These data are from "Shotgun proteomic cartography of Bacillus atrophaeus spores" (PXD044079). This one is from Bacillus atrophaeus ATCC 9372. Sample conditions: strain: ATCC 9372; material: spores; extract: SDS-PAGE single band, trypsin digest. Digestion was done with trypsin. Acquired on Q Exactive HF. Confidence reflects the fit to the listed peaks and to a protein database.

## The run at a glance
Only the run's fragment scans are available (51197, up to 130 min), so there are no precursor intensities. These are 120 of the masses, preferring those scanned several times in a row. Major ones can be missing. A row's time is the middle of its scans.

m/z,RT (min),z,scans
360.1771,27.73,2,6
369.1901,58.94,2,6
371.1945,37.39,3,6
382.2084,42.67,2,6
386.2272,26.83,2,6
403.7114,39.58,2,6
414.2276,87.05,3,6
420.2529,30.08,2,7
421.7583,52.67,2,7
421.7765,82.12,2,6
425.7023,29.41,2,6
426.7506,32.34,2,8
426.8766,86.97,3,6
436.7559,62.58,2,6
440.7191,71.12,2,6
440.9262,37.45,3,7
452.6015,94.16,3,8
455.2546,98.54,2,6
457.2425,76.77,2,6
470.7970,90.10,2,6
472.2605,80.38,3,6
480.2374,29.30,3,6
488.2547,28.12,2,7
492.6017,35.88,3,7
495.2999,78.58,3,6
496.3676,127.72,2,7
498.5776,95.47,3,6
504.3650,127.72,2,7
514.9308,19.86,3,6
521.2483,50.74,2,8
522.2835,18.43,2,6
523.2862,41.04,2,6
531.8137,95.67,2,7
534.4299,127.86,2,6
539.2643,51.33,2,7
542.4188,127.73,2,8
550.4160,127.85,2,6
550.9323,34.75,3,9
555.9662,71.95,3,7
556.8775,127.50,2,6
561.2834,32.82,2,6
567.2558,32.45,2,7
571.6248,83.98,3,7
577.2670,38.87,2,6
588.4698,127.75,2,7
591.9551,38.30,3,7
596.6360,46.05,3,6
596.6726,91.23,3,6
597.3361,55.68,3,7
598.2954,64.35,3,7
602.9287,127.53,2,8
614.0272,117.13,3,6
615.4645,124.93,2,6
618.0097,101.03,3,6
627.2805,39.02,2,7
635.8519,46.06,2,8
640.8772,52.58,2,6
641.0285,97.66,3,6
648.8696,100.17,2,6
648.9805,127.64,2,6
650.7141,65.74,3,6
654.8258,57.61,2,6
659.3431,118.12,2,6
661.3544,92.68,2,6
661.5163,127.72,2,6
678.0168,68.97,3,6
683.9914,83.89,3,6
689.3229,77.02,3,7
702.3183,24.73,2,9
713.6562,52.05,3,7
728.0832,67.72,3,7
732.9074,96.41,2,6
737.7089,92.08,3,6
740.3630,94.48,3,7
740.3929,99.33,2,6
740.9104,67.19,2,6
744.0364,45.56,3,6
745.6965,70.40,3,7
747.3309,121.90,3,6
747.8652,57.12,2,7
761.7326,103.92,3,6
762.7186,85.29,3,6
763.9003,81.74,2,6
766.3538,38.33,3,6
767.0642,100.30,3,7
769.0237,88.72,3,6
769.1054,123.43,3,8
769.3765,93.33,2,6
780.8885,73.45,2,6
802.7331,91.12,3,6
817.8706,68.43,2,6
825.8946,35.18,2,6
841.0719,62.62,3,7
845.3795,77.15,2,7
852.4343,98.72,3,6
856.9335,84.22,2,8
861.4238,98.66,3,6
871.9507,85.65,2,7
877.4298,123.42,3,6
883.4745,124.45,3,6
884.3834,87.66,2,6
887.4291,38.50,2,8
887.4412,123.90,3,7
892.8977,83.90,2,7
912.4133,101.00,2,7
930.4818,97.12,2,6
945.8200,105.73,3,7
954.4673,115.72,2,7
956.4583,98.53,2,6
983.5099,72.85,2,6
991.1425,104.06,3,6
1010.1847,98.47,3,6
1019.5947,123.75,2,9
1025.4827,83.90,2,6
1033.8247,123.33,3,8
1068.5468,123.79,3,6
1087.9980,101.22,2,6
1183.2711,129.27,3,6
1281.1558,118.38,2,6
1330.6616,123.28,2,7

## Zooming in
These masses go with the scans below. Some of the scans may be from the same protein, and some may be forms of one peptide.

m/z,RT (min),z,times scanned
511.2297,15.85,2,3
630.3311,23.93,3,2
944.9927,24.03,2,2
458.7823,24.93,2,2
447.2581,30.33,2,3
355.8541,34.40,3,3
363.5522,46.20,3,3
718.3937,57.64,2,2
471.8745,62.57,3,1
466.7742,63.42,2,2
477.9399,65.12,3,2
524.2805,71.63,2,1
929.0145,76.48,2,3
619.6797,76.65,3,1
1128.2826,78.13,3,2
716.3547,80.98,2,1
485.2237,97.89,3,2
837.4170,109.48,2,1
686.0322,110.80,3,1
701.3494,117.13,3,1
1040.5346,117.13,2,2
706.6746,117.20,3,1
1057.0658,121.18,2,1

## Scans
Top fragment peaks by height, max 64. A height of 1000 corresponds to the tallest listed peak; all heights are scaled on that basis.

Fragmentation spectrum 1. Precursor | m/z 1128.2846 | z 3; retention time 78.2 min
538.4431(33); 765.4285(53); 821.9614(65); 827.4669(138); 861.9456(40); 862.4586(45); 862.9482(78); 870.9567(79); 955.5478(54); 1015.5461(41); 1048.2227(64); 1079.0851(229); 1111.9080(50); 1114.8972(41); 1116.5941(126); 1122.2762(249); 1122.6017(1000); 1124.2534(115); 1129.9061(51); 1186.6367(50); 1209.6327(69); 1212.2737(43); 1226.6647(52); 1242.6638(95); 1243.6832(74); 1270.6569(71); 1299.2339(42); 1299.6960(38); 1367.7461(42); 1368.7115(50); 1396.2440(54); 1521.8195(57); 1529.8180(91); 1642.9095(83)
Match: QLVNHGHILVDGSRVDIPSYQVKPGQTIGVR (high, 90%)
Protein: Small ribosomal subunit protein uS4 (rpsD, A0ABM5LZZ5)
Fragment assignments:
ion	m/z
y8	827.4669
y9	955.5478
y14	1529.8180
y14 2+	765.4285
y15	1642.9095
y15 2+	821.9614
y20 2+	1079.0851
y23 2+	1242.6638
y24 2+	1299.2339
y25 2+	1367.7461
y26 2+	1396.2440
y28 2+	1521.8195
b11	1226.6647
b16 2+	870.9567
b11-NH3	1209.6327
b16-H2O 2+	861.9456
b16-NH3 2+	862.4586
parent-H2O 3+	1122.2762
parent-NH3 3+	1122.6017

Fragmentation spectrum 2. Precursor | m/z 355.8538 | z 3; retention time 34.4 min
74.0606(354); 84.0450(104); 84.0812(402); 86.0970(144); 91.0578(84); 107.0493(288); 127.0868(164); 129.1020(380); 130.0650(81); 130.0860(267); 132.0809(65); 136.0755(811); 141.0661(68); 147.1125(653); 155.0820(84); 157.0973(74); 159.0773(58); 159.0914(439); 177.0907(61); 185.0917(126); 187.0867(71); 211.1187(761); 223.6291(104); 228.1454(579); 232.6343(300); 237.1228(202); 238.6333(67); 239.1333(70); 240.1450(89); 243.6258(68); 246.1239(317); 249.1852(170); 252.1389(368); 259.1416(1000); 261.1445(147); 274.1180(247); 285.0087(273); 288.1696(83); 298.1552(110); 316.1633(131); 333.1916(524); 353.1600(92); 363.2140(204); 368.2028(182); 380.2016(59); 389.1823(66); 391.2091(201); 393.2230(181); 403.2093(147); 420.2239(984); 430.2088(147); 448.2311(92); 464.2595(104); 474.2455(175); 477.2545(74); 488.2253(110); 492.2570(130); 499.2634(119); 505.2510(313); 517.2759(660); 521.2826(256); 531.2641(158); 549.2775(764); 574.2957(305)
Match: ARYTGPSWK (very high, 99%)
Protein: Small ribosomal subunit protein uS4 (rpsD, A0ABM5LZZ5)
Fragment assignments:
ion	m/z
y1	147.1125
y1 2+	74.0606
y2	333.1916
y3	420.2239
y4	517.2759
y4 2+	259.1416
y5	574.2957
b2	228.1454
b3	391.2091
b4	492.2570
b5	549.2775
y1-H2O	129.1020
y1-NH3	130.0860
y2-NH3	316.1633
y4-H2O	499.2634
b2-NH3	211.1187
b4-H2O	474.2455
b5-H2O	531.2641
a3	363.2140
a4	464.2595
a5	521.2826
int(GP-CO)	127.0868
int(TG-H2O)	141.0661
int(GP)	155.0820
int(PS-CO)	157.0973
int(TG)	159.0773
int(PS)	185.0917
int(SW-CO)	246.1239
int(SW)	274.1180
imm. K-NH3	84.0812
imm. Y	136.0755
imm. W	159.0914

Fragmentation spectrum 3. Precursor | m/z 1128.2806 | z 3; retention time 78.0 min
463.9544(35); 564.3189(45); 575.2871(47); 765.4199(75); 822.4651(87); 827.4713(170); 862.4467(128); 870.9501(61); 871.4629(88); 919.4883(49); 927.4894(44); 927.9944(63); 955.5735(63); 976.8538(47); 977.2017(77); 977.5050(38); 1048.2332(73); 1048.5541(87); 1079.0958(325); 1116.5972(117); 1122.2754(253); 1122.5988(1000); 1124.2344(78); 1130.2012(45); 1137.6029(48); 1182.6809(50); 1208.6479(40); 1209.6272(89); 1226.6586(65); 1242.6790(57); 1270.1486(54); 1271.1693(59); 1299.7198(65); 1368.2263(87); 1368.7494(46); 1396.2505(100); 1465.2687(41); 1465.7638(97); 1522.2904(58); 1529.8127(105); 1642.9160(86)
The same precursor as scan 1 and at about the same time. Recurring here: that scan's b16 2+, y8, y14, y14 2+, y15, y20 2+, y23 2+ and y26 2+.
Match: QLVNHGHILVDGSRVDIPSYQVKPGQTIGVR (high, 90%)
Protein: Small ribosomal subunit protein uS4 (rpsD, A0ABM5LZZ5)
Fragment assignments:
ion	m/z
y8	827.4713
y9	955.5735
y11	1182.6809
y14	1529.8127
y14 2+	765.4199
y15	1642.9160
y20 2+	1079.0958
y23 2+	1242.6790
y26 2+	1396.2505
b11	1226.6586
b16 2+	870.9501
b17 2+	927.4894
b5-NH3	575.2871
b11-H2O	1208.6479
b11-NH3	1209.6272
b16-NH3 2+	862.4467
b23-NH3 2+	1270.1486
parent-H2O 3+	1122.2754
parent-NH3 3+	1122.5988
b17 2+ isotope	927.9944

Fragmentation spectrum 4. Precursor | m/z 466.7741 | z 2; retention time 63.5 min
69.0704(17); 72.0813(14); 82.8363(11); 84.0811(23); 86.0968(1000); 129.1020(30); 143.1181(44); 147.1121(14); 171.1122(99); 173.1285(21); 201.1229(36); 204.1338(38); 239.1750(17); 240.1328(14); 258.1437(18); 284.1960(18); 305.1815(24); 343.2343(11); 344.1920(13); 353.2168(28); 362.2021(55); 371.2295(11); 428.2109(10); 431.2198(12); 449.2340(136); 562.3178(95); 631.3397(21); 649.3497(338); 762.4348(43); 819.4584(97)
Match: LGISLSGTGK (very high, 99%)
Protein: Small ribosomal subunit protein uS4 (rpsD, A0ABM5LZZ5)
Fragment assignments:
ion	m/z
y1	147.1121
y2	204.1338
y3	305.1815
y4	362.2021
y5	449.2340
y6	562.3178
y7	649.3497
y8	762.4348
y9	819.4584
b2	171.1122
b3	284.1960
b4	371.2295
y1-H2O	129.1020
y4-H2O	344.1920
y5-H2O	431.2198
y7-H2O	631.3397
b4-H2O	353.2168
a2	143.1181
a4	343.2343
int(IS-CO)	173.1285
int(IS)	201.1229
int(GIS-H2O)	240.1328
int(GIS)	258.1437
imm. K-NH3	84.0811
imm. L/I	86.0968

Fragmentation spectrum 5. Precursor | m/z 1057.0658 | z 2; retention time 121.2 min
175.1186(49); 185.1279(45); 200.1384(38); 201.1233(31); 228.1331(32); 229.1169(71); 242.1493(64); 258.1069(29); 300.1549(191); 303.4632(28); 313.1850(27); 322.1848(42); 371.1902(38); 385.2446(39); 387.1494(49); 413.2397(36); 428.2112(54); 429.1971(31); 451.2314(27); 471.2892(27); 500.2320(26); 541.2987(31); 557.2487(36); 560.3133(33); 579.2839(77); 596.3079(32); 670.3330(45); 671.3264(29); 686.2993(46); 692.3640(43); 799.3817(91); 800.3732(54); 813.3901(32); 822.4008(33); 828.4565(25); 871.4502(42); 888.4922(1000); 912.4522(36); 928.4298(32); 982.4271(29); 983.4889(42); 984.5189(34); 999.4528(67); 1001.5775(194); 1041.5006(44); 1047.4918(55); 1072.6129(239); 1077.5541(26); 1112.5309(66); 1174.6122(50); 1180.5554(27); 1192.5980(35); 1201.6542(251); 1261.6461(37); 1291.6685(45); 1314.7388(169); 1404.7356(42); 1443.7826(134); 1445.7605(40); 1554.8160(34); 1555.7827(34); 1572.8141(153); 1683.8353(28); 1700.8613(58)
Match: IDALQEELEAIPVIQEFR (very high, 99%)
Protein: Master regulator for biofilm formation (BATR1942_06315, A0ABN3ZBG9)
Fragment assignments:
ion	m/z
y1	175.1186
y2	322.1848
y3	451.2314
y4	579.2839
y5	692.3640
y7	888.4922
y8	1001.5775
y9	1072.6129
y10	1201.6542
y11	1314.7388
y12	1443.7826
y13	1572.8141
y14	1700.8613
b2	229.1169
b3	300.1549
b4	413.2397
b5	541.2987
b6	670.3330
b7	799.3817
b8	912.4522
b9	1041.5006
b10	1112.5309
y7-NH3	871.4502
y13-H2O	1554.8160
y13-NH3	1555.7827
y14-NH3	1683.8353
b13-NH3	1404.7356
a2	201.1233
a4	385.2446
int(AL)	185.1279
int(LQ)	242.1493
int(QE)	258.1069
int(ALQ)	313.1850
int(LQE)	371.1902
int(QEE)	387.1494
int(DALQ)	428.2112
int(LQEE)	500.2320

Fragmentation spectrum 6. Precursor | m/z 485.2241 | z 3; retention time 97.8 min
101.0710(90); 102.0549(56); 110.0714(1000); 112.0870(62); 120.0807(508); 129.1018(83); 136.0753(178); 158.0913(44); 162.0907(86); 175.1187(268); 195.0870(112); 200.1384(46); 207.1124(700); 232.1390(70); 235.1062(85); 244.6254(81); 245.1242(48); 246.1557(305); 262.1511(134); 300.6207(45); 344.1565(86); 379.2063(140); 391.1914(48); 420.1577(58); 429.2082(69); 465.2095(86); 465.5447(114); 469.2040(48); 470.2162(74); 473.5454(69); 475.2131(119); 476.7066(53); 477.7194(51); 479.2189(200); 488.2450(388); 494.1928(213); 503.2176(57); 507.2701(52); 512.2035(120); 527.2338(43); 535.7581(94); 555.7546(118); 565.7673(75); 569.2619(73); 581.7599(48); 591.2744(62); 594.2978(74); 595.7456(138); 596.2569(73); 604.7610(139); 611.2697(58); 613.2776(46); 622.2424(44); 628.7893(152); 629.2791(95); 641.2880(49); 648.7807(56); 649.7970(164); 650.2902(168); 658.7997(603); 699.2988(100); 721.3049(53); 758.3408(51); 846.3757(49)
Match: no peptide assigned

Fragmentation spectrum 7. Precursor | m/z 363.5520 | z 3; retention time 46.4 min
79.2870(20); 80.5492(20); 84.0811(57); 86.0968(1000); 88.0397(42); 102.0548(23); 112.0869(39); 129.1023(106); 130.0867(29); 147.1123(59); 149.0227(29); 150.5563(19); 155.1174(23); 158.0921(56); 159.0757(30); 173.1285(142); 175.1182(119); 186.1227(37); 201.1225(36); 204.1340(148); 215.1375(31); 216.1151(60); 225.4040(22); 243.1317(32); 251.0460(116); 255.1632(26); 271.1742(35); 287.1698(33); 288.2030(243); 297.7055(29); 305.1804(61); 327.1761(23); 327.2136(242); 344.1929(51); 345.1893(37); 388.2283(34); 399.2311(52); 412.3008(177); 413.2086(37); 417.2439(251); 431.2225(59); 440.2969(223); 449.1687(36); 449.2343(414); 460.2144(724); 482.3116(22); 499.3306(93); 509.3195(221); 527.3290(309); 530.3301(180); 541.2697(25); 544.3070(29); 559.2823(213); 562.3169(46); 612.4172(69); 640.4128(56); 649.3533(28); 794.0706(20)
Relative to scan 4, this peptide measures about 156.10 Da heavier. Shared peaks include scan 4's y1, y2, y3, y5, y6 and y7. Moved by the same mass: scan 4's b2 to 327.2136 (b3 here), b3 to 440.2969 (b4 here), b4 to 527.3290 (b5 here).
Match: RLGISLSGTGK (very high, 99%)
Protein: Small ribosomal subunit protein uS4 (rpsD, A0ABM5LZZ5)
Fragment assignments:
ion	m/z
y1	147.1123
y2	204.1340
y3	305.1804
y5	449.2343
y6	562.3169
y7	649.3533
b3	327.2136
b4	440.2969
b5	527.3290
b6	640.4128
y1-H2O	129.1023
y1-NH3	130.0867
y2-H2O	186.1227
y3-H2O	287.1698
y4-H2O	344.1929
y5-H2O	431.2225
y5-H2O 2+	216.1151
y6-H2O	544.3070
b5-H2O	509.3195
b5-H2O 2+	255.1632
a4	412.3008
a5	499.3306
a6	612.4172
int(GT)	159.0757
int(IS-CO)	173.1285
int(IS)	201.1225
imm. K-NH3	84.0811
imm. L/I	86.0968
imm. R-NH3	112.0869
Probable second peptide in the scan: RSTDVLEIR, 3+, precursor 363.54. Ions: y1 175.1182, y2 288.2030, b3 345.1893, y3 417.2439, b4 460.2144, y4 530.3301, b5 559.2823

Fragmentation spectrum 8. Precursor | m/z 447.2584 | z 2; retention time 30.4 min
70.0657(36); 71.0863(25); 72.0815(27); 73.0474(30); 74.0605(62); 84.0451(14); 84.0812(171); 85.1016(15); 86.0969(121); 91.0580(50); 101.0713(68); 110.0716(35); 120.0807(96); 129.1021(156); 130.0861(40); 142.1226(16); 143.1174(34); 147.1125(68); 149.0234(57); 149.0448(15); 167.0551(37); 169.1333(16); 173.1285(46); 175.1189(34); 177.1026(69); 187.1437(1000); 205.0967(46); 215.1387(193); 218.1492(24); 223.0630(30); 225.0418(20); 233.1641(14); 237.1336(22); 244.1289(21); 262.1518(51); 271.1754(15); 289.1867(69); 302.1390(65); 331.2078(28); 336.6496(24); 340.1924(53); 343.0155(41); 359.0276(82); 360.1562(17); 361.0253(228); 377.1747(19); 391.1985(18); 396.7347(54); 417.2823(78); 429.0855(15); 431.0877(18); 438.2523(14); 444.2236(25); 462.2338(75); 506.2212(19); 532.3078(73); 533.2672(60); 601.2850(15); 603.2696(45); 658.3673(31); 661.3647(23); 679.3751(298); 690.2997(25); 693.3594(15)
Match: TLFDKAAK (very high, 99%)
Protein: Small ribosomal subunit protein uS4 (rpsD, A0ABM5LZZ5)
Fragment assignments:
ion	m/z
y1	147.1125
y2	218.1492
y3	289.1867
y4	417.2823
y5	532.3078
y6	679.3751
y6 2+	340.1924
y7 2+	396.7347
b2	215.1387
y1-H2O	129.1021
y1-NH3	130.0861
y3-H2O	271.1754
y6-H2O	661.3647
a1	74.0605
a2	187.1437
parent-H2O 2+	438.2523
int(DK)	244.1289
int(FDK)	391.1985
int(FDKA)	462.2338
imm. K-NH3	84.0812
imm. L/I	86.0969
imm. F	120.0807

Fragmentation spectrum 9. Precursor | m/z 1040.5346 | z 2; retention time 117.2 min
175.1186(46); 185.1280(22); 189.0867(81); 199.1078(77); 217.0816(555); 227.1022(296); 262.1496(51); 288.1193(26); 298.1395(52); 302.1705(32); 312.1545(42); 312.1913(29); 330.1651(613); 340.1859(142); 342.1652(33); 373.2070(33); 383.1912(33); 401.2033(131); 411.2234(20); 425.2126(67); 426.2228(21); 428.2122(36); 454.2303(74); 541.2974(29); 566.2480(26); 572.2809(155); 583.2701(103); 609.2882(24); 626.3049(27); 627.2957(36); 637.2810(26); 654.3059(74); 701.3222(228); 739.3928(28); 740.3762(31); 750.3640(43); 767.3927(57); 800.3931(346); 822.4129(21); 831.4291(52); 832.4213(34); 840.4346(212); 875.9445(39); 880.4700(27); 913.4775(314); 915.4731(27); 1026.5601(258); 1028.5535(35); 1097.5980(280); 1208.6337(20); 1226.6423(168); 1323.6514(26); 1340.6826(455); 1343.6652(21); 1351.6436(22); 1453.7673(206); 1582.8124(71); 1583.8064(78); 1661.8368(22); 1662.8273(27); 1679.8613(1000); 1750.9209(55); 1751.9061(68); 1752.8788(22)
Match: SELAPEINEALIVEFYSR (very high, 99%)
Protein: Small ribosomal subunit protein uS4 (rpsD, A0ABM5LZZ5)
Fragment assignments:
ion	m/z
y1	175.1186
y2	262.1496
y3	425.2126
y4	572.2809
y5	701.3222
y6	800.3931
y7	913.4775
y8	1026.5601
y9	1097.5980
y10	1226.6423
y11	1340.6826
y12	1453.7673
y13	1582.8124
y14	1679.8613
y14 2+	840.4346
y15 2+	875.9445
b2	217.0816
b3	330.1651
b4	401.2033
b6	627.2957
b7	740.3762
y10-H2O	1208.6337
y11-NH3	1323.6514
y14-H2O	1661.8368
y14-NH3	1662.8273
y14-H2O 2+	831.4291
b3-H2O	312.1545
b4-H2O	383.1912
b6-H2O	609.2882
a2	189.0867
a3	302.1705
a4	373.2070
int(LA)	185.1280
int(PE-CO)	199.1078
int(PE)	227.1022
int(APE)	298.1395
int(PEI)	340.1859
int(ELAP)	411.2234
int(INEA)	428.2122
int(PEIN)	454.2303
int(PEINE)	583.2701
int(PEINEA)	654.3059
y13 isotope	1583.8064

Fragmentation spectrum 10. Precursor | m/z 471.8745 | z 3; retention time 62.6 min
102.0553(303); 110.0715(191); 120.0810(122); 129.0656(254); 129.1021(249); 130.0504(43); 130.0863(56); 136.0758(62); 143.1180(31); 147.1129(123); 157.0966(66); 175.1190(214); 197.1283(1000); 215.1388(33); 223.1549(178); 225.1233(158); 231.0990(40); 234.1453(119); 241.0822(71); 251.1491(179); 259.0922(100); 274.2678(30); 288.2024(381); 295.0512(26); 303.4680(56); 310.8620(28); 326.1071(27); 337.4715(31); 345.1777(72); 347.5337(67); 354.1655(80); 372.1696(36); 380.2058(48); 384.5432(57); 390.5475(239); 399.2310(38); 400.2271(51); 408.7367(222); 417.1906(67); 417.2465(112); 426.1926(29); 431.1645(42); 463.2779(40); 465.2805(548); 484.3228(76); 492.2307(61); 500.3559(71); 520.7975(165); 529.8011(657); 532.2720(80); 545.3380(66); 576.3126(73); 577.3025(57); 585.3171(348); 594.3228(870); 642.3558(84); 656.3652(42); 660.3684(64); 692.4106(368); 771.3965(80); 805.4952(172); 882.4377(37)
Match: unknown

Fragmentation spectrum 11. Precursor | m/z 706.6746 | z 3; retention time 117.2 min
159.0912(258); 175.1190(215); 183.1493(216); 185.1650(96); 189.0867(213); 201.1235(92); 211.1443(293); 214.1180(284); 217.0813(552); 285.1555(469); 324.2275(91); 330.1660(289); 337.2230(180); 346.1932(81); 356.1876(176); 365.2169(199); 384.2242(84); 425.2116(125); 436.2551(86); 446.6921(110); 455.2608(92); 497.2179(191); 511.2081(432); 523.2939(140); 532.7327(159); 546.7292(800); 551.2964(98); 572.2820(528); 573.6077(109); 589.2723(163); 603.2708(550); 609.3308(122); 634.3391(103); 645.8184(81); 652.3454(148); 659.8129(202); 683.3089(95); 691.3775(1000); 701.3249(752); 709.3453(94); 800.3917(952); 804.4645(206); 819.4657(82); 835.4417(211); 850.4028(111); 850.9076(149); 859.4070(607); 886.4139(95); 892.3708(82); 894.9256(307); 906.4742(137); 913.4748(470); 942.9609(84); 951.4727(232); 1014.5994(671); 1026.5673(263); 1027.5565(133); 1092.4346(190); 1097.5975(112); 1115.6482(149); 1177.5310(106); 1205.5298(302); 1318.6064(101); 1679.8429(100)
Relative to scan 9, the neutral mass is about 37.95 Da heavier. Shared peaks include scan 9's y1, y3, y4, y5, y6, y7, y8 and y9. Shifted by that mass, divided by the ion's charge: scan 9's y14 2+ to 859.4070, y15 2+ to 894.9256.
Match: SELAPEINEALIVEFYSR and a calcium ion in place of two protons (+37.947 Da), position not fixed by the fragments (high, 90%)
Protein: Small ribosomal subunit protein uS4 (rpsD, A0ABM5LZZ5)
Fragment assignments:
ion	m/z
y1	175.1190
y3	425.2116
y4	572.2820
y5	701.3249
y6	800.3917
y7	913.4748
y8	1026.5673
y9	1097.5975
y14 2+	859.4070
y15 2+	894.9256
y16 2+	951.4727
b2	217.0813
b3	330.1660
b8	892.3708
b11	1205.5298
b12	1318.6064
y5-H2O	683.3089
y14-H2O 2+	850.4028
y15-NH3 2+	886.4139
y16-NH3 2+	942.9609
a2	189.0867
a11	1177.5310
y14-H2O 2+ isotope	850.9076

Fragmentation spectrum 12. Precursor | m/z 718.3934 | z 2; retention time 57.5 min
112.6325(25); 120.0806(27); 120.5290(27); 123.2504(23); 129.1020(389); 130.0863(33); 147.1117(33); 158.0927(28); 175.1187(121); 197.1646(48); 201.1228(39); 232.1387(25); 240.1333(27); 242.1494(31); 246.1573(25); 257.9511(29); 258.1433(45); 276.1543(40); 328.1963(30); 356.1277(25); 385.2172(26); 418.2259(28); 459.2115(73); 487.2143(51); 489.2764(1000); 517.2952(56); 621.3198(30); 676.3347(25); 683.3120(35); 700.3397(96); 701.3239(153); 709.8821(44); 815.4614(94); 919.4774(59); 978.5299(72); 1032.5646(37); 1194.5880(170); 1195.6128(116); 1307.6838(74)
Match: KLSEYGLQLQEK (very high, 99%)
Protein: Small ribosomal subunit protein uS4 (rpsD, A0ABM5LZZ5)
Fragment assignments:
ion	m/z
y1	147.1117
y2	276.1543
y4	517.2952
y7	815.4614
y8	978.5299
y10	1194.5880
y11	1307.6838
b5	621.3198
b8	919.4774
b9	1032.5646
y1-H2O	129.1020
y1-NH3	130.0863
y2-H2O	258.1433
parent-NH3 2+	709.8821

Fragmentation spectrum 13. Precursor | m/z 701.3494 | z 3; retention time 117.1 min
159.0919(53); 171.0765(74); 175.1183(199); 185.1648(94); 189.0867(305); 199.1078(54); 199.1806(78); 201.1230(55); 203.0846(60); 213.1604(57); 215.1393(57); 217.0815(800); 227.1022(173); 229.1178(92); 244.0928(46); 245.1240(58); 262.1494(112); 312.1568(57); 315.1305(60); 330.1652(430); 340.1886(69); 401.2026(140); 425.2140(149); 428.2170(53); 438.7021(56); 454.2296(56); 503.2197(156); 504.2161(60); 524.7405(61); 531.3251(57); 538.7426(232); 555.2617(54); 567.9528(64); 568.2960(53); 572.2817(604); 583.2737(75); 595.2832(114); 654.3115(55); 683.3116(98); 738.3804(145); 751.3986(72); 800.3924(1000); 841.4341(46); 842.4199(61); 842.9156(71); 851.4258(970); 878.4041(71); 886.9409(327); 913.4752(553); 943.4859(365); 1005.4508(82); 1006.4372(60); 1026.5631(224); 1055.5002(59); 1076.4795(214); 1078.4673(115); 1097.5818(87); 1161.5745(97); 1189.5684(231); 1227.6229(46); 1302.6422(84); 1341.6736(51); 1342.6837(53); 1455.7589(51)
Against scan 9, this peptide measures about 21.97 Da heavier. The peaks in common include that scan's b4, y1, y2, y3, y4, y6, y7 and y8. Moved by the same mass, divided by the ion's charge: scan 9's y14 2+ to 851.4258, y15 2+ to 886.9409.
Match: SELAPEINEALIVEFYSR plus a sodium ion in place of a proton (+21.982 Da), site not determined (high, 90%)
Protein: Small ribosomal subunit protein uS4 (rpsD, A0ABM5LZZ5)
Fragment assignments:
ion	m/z
y1	175.1183
y2	262.1494
y3	425.2140
y4	572.2817
y6	800.3924
y7	913.4752
y8	1026.5631
y14 2+	851.4258
y15 2+	886.9409
y16 2+	943.4859
b2	217.0815
b3	330.1652
b4	401.2026
b9	1005.4508
b10	1076.4795
b11	1189.5684
b12	1302.6422
y2-NH3	245.1240
y5-H2O	683.3116
y14-H2O 2+	842.4199
y14-NH3 2+	842.9156
b3-H2O	312.1568
a2	189.0867
a11	1161.5745
int(IV-CO)	185.1648
int(VE-CO)	201.1230
int(IV)	213.1604
int(VE)	229.1178
int(NE)	244.0928
int(NEA)	315.1305

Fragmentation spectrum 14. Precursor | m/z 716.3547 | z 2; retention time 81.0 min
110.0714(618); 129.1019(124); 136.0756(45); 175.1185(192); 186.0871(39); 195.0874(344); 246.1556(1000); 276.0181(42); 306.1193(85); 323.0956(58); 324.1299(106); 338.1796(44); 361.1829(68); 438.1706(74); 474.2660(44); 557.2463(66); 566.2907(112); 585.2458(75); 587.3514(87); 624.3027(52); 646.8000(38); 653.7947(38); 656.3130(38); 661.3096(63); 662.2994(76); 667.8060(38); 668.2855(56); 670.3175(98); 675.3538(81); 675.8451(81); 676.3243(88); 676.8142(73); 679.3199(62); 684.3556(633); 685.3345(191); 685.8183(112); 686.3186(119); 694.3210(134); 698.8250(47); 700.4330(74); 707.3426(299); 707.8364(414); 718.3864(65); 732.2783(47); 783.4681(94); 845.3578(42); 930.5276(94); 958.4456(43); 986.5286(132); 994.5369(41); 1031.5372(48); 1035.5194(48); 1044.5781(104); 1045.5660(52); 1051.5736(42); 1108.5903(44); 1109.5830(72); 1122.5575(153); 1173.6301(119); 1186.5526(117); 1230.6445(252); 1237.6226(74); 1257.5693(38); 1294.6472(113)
Match: HGENFM(+15.99)ILLDAR (very high, 99%)
Protein: Small ribosomal subunit protein uS4 (rpsD, A0ABM5LZZ5)
Fragment assignments:
ion	m/z
y1	175.1185
y2	246.1556
y3	361.1829
y4	474.2660
y5	587.3514
y6	700.4330
y8	994.5369
y9	1108.5903
y10	1237.6226
y11	1294.6472
b2	195.0874
b3	324.1299
b4	438.1706
b5	585.2458
b6	732.2783
b7	845.3578
b8	958.4456
b10	1186.5526
y7-CH4SO	783.4681
y9-CH4SO	1044.5781
y10-CH4SO	1173.6301
y11-CH4SO	1230.6445
b3-H2O	306.1193
b10-CH4SO	1122.5575
a5	557.2463
parent-CH4SO 2+	684.3556
parent-H2O 2+	707.3426
parent-NH3 2+	707.8364
imm. H	110.0714

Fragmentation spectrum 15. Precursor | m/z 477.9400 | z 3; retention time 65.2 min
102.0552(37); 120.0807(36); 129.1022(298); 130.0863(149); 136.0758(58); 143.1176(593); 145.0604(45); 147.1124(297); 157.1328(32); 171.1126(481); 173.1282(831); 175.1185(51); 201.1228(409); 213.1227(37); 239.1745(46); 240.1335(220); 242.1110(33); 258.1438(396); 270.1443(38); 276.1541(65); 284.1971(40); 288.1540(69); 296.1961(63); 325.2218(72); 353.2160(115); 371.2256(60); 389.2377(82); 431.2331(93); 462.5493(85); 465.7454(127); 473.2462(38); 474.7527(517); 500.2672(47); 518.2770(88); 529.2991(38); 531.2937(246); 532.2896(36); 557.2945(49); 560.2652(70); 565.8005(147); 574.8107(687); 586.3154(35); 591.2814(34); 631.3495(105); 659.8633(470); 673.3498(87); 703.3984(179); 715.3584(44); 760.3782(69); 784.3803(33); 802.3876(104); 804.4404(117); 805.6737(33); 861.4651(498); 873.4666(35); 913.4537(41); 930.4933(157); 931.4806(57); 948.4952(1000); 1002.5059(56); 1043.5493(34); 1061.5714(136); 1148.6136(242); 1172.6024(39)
Against scan 4, this peptide measures about 499.26 Da heavier. Shared peaks include that scan's b2, b3, b4 and y1. Shifted by that mass: that scan's y2 to 703.3984 (y6 here), y3 to 804.4404 (y7 here), y4 to 861.4651 (y8 here), y5 to 948.4952 (y9 here), y6 to 1061.5714 (y10 here).
Match: LGISLSGTGKELEK (very high, 99%)
Protein: Small ribosomal subunit protein uS4 (rpsD, A0ABM5LZZ5)
Fragment assignments:
ion	m/z
y1	147.1124
y2	276.1541
y3	389.2377
y4	518.2770
y6	703.3984
y7	804.4404
y8	861.4651
y8 2+	431.2331
y9	948.4952
y9 2+	474.7527
y10	1061.5714
y10 2+	531.2937
y11	1148.6136
y11 2+	574.8107
y12 2+	631.3495
y13 2+	659.8633
b2	171.1126
b3	284.1971
b4	371.2256
y1-H2O	129.1022
y1-NH3	130.0863
y2-H2O	258.1438
y4-H2O	500.2672
y9-H2O	930.4933
y9-NH3	931.4806
y9-H2O 2+	465.7454
y11-H2O 2+	565.8005
b4-H2O	353.2160
a2	143.1176
int(SG)	145.0604
int(IS-CO)	173.1282
int(IS)	201.1228
int(SLS-H2O)	270.1443
int(SLS)	288.1540
imm. E	102.0552

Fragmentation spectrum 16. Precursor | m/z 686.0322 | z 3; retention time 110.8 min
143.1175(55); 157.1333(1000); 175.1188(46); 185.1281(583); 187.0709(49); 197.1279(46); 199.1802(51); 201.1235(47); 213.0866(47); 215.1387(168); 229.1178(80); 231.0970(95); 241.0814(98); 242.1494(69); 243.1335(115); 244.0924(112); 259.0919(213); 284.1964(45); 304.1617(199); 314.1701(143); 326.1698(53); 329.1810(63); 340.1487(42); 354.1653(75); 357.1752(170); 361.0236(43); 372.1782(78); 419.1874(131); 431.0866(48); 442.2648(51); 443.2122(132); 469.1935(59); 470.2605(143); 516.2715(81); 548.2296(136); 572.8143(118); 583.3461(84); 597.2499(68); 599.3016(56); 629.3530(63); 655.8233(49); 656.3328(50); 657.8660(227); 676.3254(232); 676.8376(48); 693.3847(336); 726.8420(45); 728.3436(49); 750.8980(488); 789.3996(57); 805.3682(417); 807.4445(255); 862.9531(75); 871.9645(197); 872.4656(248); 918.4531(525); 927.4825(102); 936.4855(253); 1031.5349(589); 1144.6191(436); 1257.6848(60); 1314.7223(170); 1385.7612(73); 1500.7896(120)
Match: ALEEIDAGLLLIEKEDRE (very high, 99%)
Protein: DNA-directed RNA polymerase subunit omega (rpoZ, A0ABM5LWD4)
Fragment assignments:
ion	m/z
y2	304.1617
y3	419.1874
y4	548.2296
y5	676.3254
y6	805.3682
y7	918.4531
y8	1031.5349
y8 2+	516.2715
y9	1144.6191
y9 2+	572.8143
y10 2+	629.3530
y11	1314.7223
y11 2+	657.8660
y12	1385.7612
y12 2+	693.3847
y13	1500.7896
y13 2+	750.8980
y14 2+	807.4445
y15 2+	871.9645
y16 2+	936.4855
b2	185.1281
b3	314.1701
b4	443.2122
y15-H2O 2+	862.9531
y16-H2O 2+	927.4825
a2	157.1333
int(DA)	187.0709
int(ID-CO)	201.1235
int(LE-CO)	215.1387
int(ID)	229.1178
int(EE-CO)	231.0970
int(EE-H2O)	241.0814
int(AGL)	242.1494
int(LE)	243.1335
int(DAG)	244.0924
int(EE)	259.0919
int(GLL)	284.1964
int(LEE-H2O)	354.1653
int(IDAG)	357.1752
int(LEE)	372.1782
y15 2+ isotope	872.4656

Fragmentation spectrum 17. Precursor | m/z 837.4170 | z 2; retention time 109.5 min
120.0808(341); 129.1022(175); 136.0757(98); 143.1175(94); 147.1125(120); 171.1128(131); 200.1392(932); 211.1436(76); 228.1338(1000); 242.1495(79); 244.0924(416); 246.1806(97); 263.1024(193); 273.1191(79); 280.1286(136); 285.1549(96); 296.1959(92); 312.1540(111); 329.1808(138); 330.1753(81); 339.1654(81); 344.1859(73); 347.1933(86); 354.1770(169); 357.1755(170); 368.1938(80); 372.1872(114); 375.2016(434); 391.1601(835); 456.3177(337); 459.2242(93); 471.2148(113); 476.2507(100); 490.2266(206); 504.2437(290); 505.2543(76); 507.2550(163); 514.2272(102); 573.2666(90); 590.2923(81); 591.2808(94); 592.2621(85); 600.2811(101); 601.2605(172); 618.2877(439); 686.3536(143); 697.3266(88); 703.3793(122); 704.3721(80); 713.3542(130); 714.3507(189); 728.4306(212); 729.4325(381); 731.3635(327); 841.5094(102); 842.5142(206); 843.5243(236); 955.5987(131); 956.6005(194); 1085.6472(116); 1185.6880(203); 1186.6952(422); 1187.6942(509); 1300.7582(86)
Match: unassigned

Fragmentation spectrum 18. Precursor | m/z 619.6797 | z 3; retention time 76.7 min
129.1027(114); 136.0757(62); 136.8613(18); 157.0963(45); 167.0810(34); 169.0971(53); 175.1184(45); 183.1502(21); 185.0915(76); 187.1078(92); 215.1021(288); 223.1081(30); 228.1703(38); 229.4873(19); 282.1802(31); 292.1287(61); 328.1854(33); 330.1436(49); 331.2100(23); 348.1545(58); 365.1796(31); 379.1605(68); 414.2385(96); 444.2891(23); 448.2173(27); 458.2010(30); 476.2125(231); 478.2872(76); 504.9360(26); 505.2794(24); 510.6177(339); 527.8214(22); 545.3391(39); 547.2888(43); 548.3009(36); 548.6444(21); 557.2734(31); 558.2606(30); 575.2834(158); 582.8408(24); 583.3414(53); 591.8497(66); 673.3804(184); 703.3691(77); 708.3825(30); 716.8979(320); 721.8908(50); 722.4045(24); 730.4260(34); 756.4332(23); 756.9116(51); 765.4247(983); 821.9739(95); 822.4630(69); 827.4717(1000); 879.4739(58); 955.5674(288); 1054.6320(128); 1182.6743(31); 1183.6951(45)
Relative to scan 3, this peptide measures about 1525.80 Da lighter. Shared peaks include scan 3's y8, y9 and y14 2+.
Match: VDIPSYQVKPGQTIGVR (very high, 99%)
Protein: Small ribosomal subunit protein uS4 (rpsD, A0ABM5LZZ5)
Fragment assignments:
ion	m/z
y1	175.1184
y3	331.2100
y4	444.2891
y5	545.3391
y7	730.4260
y8	827.4717
y8 2+	414.2385
y9	955.5674
y9 2+	478.2872
y10	1054.6320
y10 2+	527.8214
y11 2+	591.8497
y12 2+	673.3804
y13 2+	716.8979
y14 2+	765.4247
y14 3+	510.6177
y15 2+	821.9739
y16 2+	879.4739
b2	215.1021
b3	328.1854
y11-H2O 2+	582.8408
y11-NH3 2+	583.3414
y13-NH3 2+	708.3825
y14-NH3 2+	756.9116
a2	187.1078
int(GV-CO)	129.1027
int(GV)	157.0963
int(PS-H2O)	167.0810
int(PS)	185.0915
int(VK)	228.1703
int(YQ)	292.1287
int(PSY-H2O)	330.1436
int(PSY)	348.1545
int(SYQ)	379.1605
int(PSYQ)	476.2125
int(PSYQV)	575.2834
imm. Y	136.0757

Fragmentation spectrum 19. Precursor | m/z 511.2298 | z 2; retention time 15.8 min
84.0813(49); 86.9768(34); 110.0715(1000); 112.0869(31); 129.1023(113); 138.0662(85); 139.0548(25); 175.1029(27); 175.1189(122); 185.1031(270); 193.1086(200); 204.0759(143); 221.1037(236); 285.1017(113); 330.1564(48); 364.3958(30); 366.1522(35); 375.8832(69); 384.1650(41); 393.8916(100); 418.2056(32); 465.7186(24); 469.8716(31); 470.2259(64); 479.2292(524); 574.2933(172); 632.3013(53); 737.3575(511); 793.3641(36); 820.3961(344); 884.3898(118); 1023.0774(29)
Match: HM(+15.99)YGVNER (very high, 99%)
Protein: Small ribosomal subunit protein uS4 (rpsD, A0ABM5LZZ5)
Fragment assignments:
ion	m/z
y1	175.1189
y3	418.2056
y5	574.2933
y6	737.3575
y7	884.3898
b2	285.1017
y7-CH4SO	820.3961
b2-CH4SO	221.1037
b3-CH4SO	384.1650
parent-CH4SO 2+	479.2292
imm. H	110.0715
imm. R-NH3	112.0869

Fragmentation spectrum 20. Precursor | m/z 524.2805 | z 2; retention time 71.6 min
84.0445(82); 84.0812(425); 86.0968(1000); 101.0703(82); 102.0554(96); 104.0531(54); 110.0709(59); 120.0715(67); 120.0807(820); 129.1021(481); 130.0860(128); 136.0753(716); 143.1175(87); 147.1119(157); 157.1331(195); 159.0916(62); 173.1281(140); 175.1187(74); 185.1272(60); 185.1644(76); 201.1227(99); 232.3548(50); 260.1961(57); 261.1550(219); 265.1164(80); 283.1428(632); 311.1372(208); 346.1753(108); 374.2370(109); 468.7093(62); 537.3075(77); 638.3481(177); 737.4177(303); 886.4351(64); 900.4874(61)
Match: FYVTYINK (very high, 99%)
Protein: Phage receptor protein (BATR1942_06655, A0ABM5LX42)
Fragment assignments:
ion	m/z
y1	147.1119
y2	261.1550
y3	374.2370
y4	537.3075
y5	638.3481
y6	737.4177
y7	900.4874
b2	311.1372
y1-H2O	129.1021
y1-NH3	130.0860
a2	283.1428
int(VT-CO)	173.1281
int(VT)	201.1227
int(TY)	265.1164
imm. K-NH3	84.0812
imm. L/I	86.0968
imm. F	120.0807
imm. Y	136.0753

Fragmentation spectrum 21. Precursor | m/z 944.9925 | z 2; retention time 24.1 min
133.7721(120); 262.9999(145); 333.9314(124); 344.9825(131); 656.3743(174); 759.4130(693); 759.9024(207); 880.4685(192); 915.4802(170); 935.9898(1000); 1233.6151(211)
Match: ELEKRPYAPGPHGPGQR (low, 60%)
Protein: Small ribosomal subunit protein uS4 (rpsD, A0ABM5LZZ5), if the peptide is right
Fragment assignments:
ion	m/z
y12	1233.6151
y14 2+	759.4130
y16 2+	880.4685
b5	656.3743
parent-H2O 2+	935.9898

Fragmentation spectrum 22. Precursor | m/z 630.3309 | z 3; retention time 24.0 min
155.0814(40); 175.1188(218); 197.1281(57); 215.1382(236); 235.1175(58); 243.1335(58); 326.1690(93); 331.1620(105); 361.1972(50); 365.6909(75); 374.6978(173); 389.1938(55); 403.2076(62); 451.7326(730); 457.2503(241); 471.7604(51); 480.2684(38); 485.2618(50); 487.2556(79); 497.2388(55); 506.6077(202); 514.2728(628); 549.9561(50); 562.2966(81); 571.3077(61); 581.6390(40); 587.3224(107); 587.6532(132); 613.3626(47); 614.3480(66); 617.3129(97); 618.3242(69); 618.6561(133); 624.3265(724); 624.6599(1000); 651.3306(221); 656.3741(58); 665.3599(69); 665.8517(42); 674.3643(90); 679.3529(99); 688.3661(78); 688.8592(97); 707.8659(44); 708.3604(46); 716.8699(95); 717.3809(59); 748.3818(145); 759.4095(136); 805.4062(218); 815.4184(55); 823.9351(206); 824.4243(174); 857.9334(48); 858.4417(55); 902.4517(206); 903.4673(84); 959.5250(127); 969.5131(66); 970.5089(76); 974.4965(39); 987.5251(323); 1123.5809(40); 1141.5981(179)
Match: ELEKRPYAPGPHGPGQR (very high, 99%)
Protein: Small ribosomal subunit protein uS4 (rpsD, A0ABM5LZZ5)
Fragment assignments:
ion	m/z
y1	175.1188
y4	457.2503
y5	514.2728
y6	651.3306
y6 2+	326.1690
y7	748.3818
y7 2+	374.6978
y8	805.4062
y8 2+	403.2076
y9	902.4517
y9 2+	451.7326
y10 2+	487.2556
y12 2+	617.3129
y14 2+	759.4095
y14 3+	506.6077
y15 2+	823.9351
b2	243.1335
b5	656.3741
b8	987.5251
b10	1141.5981
b10 2+	571.3077
b12 2+	688.3661
b13 2+	716.8699
b16 2+	857.9334
y5-NH3	497.2388
y15-NH3 2+	815.4184
b8-H2O	969.5131
b8-NH3	970.5089
b8-H2O 2+	485.2618
b10-H2O	1123.5809
b10-H2O 2+	562.2966
b12-H2O 2+	679.3529
b13-H2O 2+	707.8659
b13-NH3 2+	708.3604
a2	215.1382
a8	959.5250
parent-H2O 3+	624.3265
parent-NH3 3+	624.6599
int(PG)	155.0814
int(PH)	235.1175
int(PGPH)	389.1938
b16 2+ isotope	858.4417

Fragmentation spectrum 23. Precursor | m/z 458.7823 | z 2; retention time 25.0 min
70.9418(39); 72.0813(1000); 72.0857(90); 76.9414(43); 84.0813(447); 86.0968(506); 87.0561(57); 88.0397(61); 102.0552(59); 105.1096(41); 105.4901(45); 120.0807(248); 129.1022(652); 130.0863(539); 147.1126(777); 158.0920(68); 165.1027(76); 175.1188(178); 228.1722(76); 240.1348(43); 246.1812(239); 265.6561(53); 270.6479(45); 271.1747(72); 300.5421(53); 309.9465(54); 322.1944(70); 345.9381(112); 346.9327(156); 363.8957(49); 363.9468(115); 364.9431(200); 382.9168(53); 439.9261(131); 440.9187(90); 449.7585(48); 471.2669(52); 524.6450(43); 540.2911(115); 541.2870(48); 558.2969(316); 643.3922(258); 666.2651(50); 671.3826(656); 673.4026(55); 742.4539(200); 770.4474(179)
Match: SRNLSIVK (very high, 98%)
Protein: Small ribosomal subunit protein uS4 (rpsD, A0ABM5LZZ5)
Fragment assignments:
ion	m/z
y1	147.1126
y2	246.1812
b4	471.2669
b5	558.2969
b6	671.3826
b7	770.4474
y1-H2O	129.1022
y1-NH3	130.0863
y2-H2O	228.1722
b5-H2O	540.2911
b5-H2O 2+	270.6479
a6	643.3922
a7	742.4539
imm. V	72.0813
imm. K-NH3	84.0813
imm. L/I	86.0968
imm. N	87.0561

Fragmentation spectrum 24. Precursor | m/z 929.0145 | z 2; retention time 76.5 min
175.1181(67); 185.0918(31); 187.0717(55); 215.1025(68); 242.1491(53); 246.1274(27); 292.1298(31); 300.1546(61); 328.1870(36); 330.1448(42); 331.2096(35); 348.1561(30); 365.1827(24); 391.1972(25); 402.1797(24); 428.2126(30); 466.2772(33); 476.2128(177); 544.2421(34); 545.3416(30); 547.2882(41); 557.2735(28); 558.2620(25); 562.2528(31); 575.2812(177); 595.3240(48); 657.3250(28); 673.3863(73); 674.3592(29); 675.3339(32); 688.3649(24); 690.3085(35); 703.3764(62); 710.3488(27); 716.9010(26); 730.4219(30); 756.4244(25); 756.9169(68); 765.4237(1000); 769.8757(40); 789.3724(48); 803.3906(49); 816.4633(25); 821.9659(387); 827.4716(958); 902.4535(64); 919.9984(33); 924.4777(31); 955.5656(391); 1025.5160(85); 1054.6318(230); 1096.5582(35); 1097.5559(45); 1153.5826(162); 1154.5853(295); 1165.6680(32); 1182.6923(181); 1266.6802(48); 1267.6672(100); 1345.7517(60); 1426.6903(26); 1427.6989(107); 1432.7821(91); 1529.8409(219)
Same neutral mass as scan 18, at another charge and at about the same time. Recurring here: that scan's y5, y7, y8, y9, y10, y13 2+, y14 2+ and y15 2+.
Match: VDIPSYQVKPGQTIGVR (very high, 99%)
Protein: Small ribosomal subunit protein uS4 (rpsD, A0ABM5LZZ5)
Fragment assignments:
ion	m/z
y1	175.1181
y3	331.2096
y5	545.3416
y6	673.3863
y7	730.4219
y8	827.4716
y9	955.5656
y10	1054.6318
y11	1182.6923
y12	1345.7517
y13	1432.7821
y13 2+	716.9010
y14	1529.8409
y14 2+	765.4237
y15 2+	821.9659
b2	215.1025
b3	328.1870
b6	675.3339
b7	803.3906
b8	902.4535
y11-NH3	1165.6680
y14-H2O 2+	756.4244
y14-NH3 2+	756.9169
b6-H2O	657.3250
parent-H2O 2+	919.9984
int(PS)	185.0918
int(YQ)	292.1298
int(PSY-H2O)	330.1448
int(PSY)	348.1561
int(YQV)	391.1972
int(PSYQ)	476.2128
int(PSYQV)	575.2812
int(PSYQVK)	703.3764
Probable second peptide in the scan: GELQC(+57.02)IGATTLDEYRK, 2+, precursor 927.46. Ions: b2 187.0717, b3 300.1546, b4 428.2126, y3 466.2772, y5 710.3488, y7 924.4777, y9 1096.5582, y10 1153.5826, y12 1426.6903

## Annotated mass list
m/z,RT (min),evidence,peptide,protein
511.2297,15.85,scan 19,HM(+15.99)YGVNER,rpsD
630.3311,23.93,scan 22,ELEKRPYAPGPHGPGQR,rpsD
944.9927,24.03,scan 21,ELEKRPYAPGPHGPGQR (uncertain),"rpsD, if the peptide is right"
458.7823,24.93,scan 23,SRNLSIVK,rpsD
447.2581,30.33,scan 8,TLFDKAAK,rpsD
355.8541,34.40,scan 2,ARYTGPSWK,rpsD
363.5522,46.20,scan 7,RLGISLSGTGK,rpsD
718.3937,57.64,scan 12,KLSEYGLQLQEK,rpsD
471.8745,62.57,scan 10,no label,-
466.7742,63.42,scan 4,LGISLSGTGK,rpsD
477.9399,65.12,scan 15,LGISLSGTGKELEK,rpsD
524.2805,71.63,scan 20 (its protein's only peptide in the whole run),FYVTYINK,Phage receptor protein (A0ABM5LX42) (rests on one peptide)
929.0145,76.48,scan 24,VDIPSYQVKPGQTIGVR,rpsD
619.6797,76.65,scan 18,VDIPSYQVKPGQTIGVR,rpsD
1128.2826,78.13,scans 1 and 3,QLVNHGHILVDGSRVDIPSYQVKPGQTIGVR,rpsD
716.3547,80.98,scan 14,HGENFM(+15.99)ILLDAR,rpsD
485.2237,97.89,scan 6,no label,-
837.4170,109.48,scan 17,no label,-
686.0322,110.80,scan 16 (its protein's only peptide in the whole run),ALEEIDAGLLLIEKEDRE,rpoZ (rests on one peptide)
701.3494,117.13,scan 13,"SELAPEINEALIVEFYSR, carrying a sodium ion in place of a proton (+21.982 Da) at an undetermined site",rpsD
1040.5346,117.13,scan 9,SELAPEINEALIVEFYSR,rpsD
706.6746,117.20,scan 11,"SELAPEINEALIVEFYSR plus a calcium ion in place of two protons (+37.947 Da), site not determined",rpsD
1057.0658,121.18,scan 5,IDALQEELEAIPVIQEFR,Master regulator for biofilm formation (A0ABN3ZBG9)

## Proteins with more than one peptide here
- Scans 1, 2, 3, 4, 7, 8, 9, 11, 12, 13, 14, 15, 18, 19, 22, 23 and 24: 13 peptides of Small ribosomal subunit protein uS4 (rpsD, A0ABM5LZZ5). These scans cover residues 2-10, 14-41, 43-54, 59-66, 70-77, 82-93, 112-142, 145-152 and 183-200 of its 200 residues. Scan 21 may belong here too.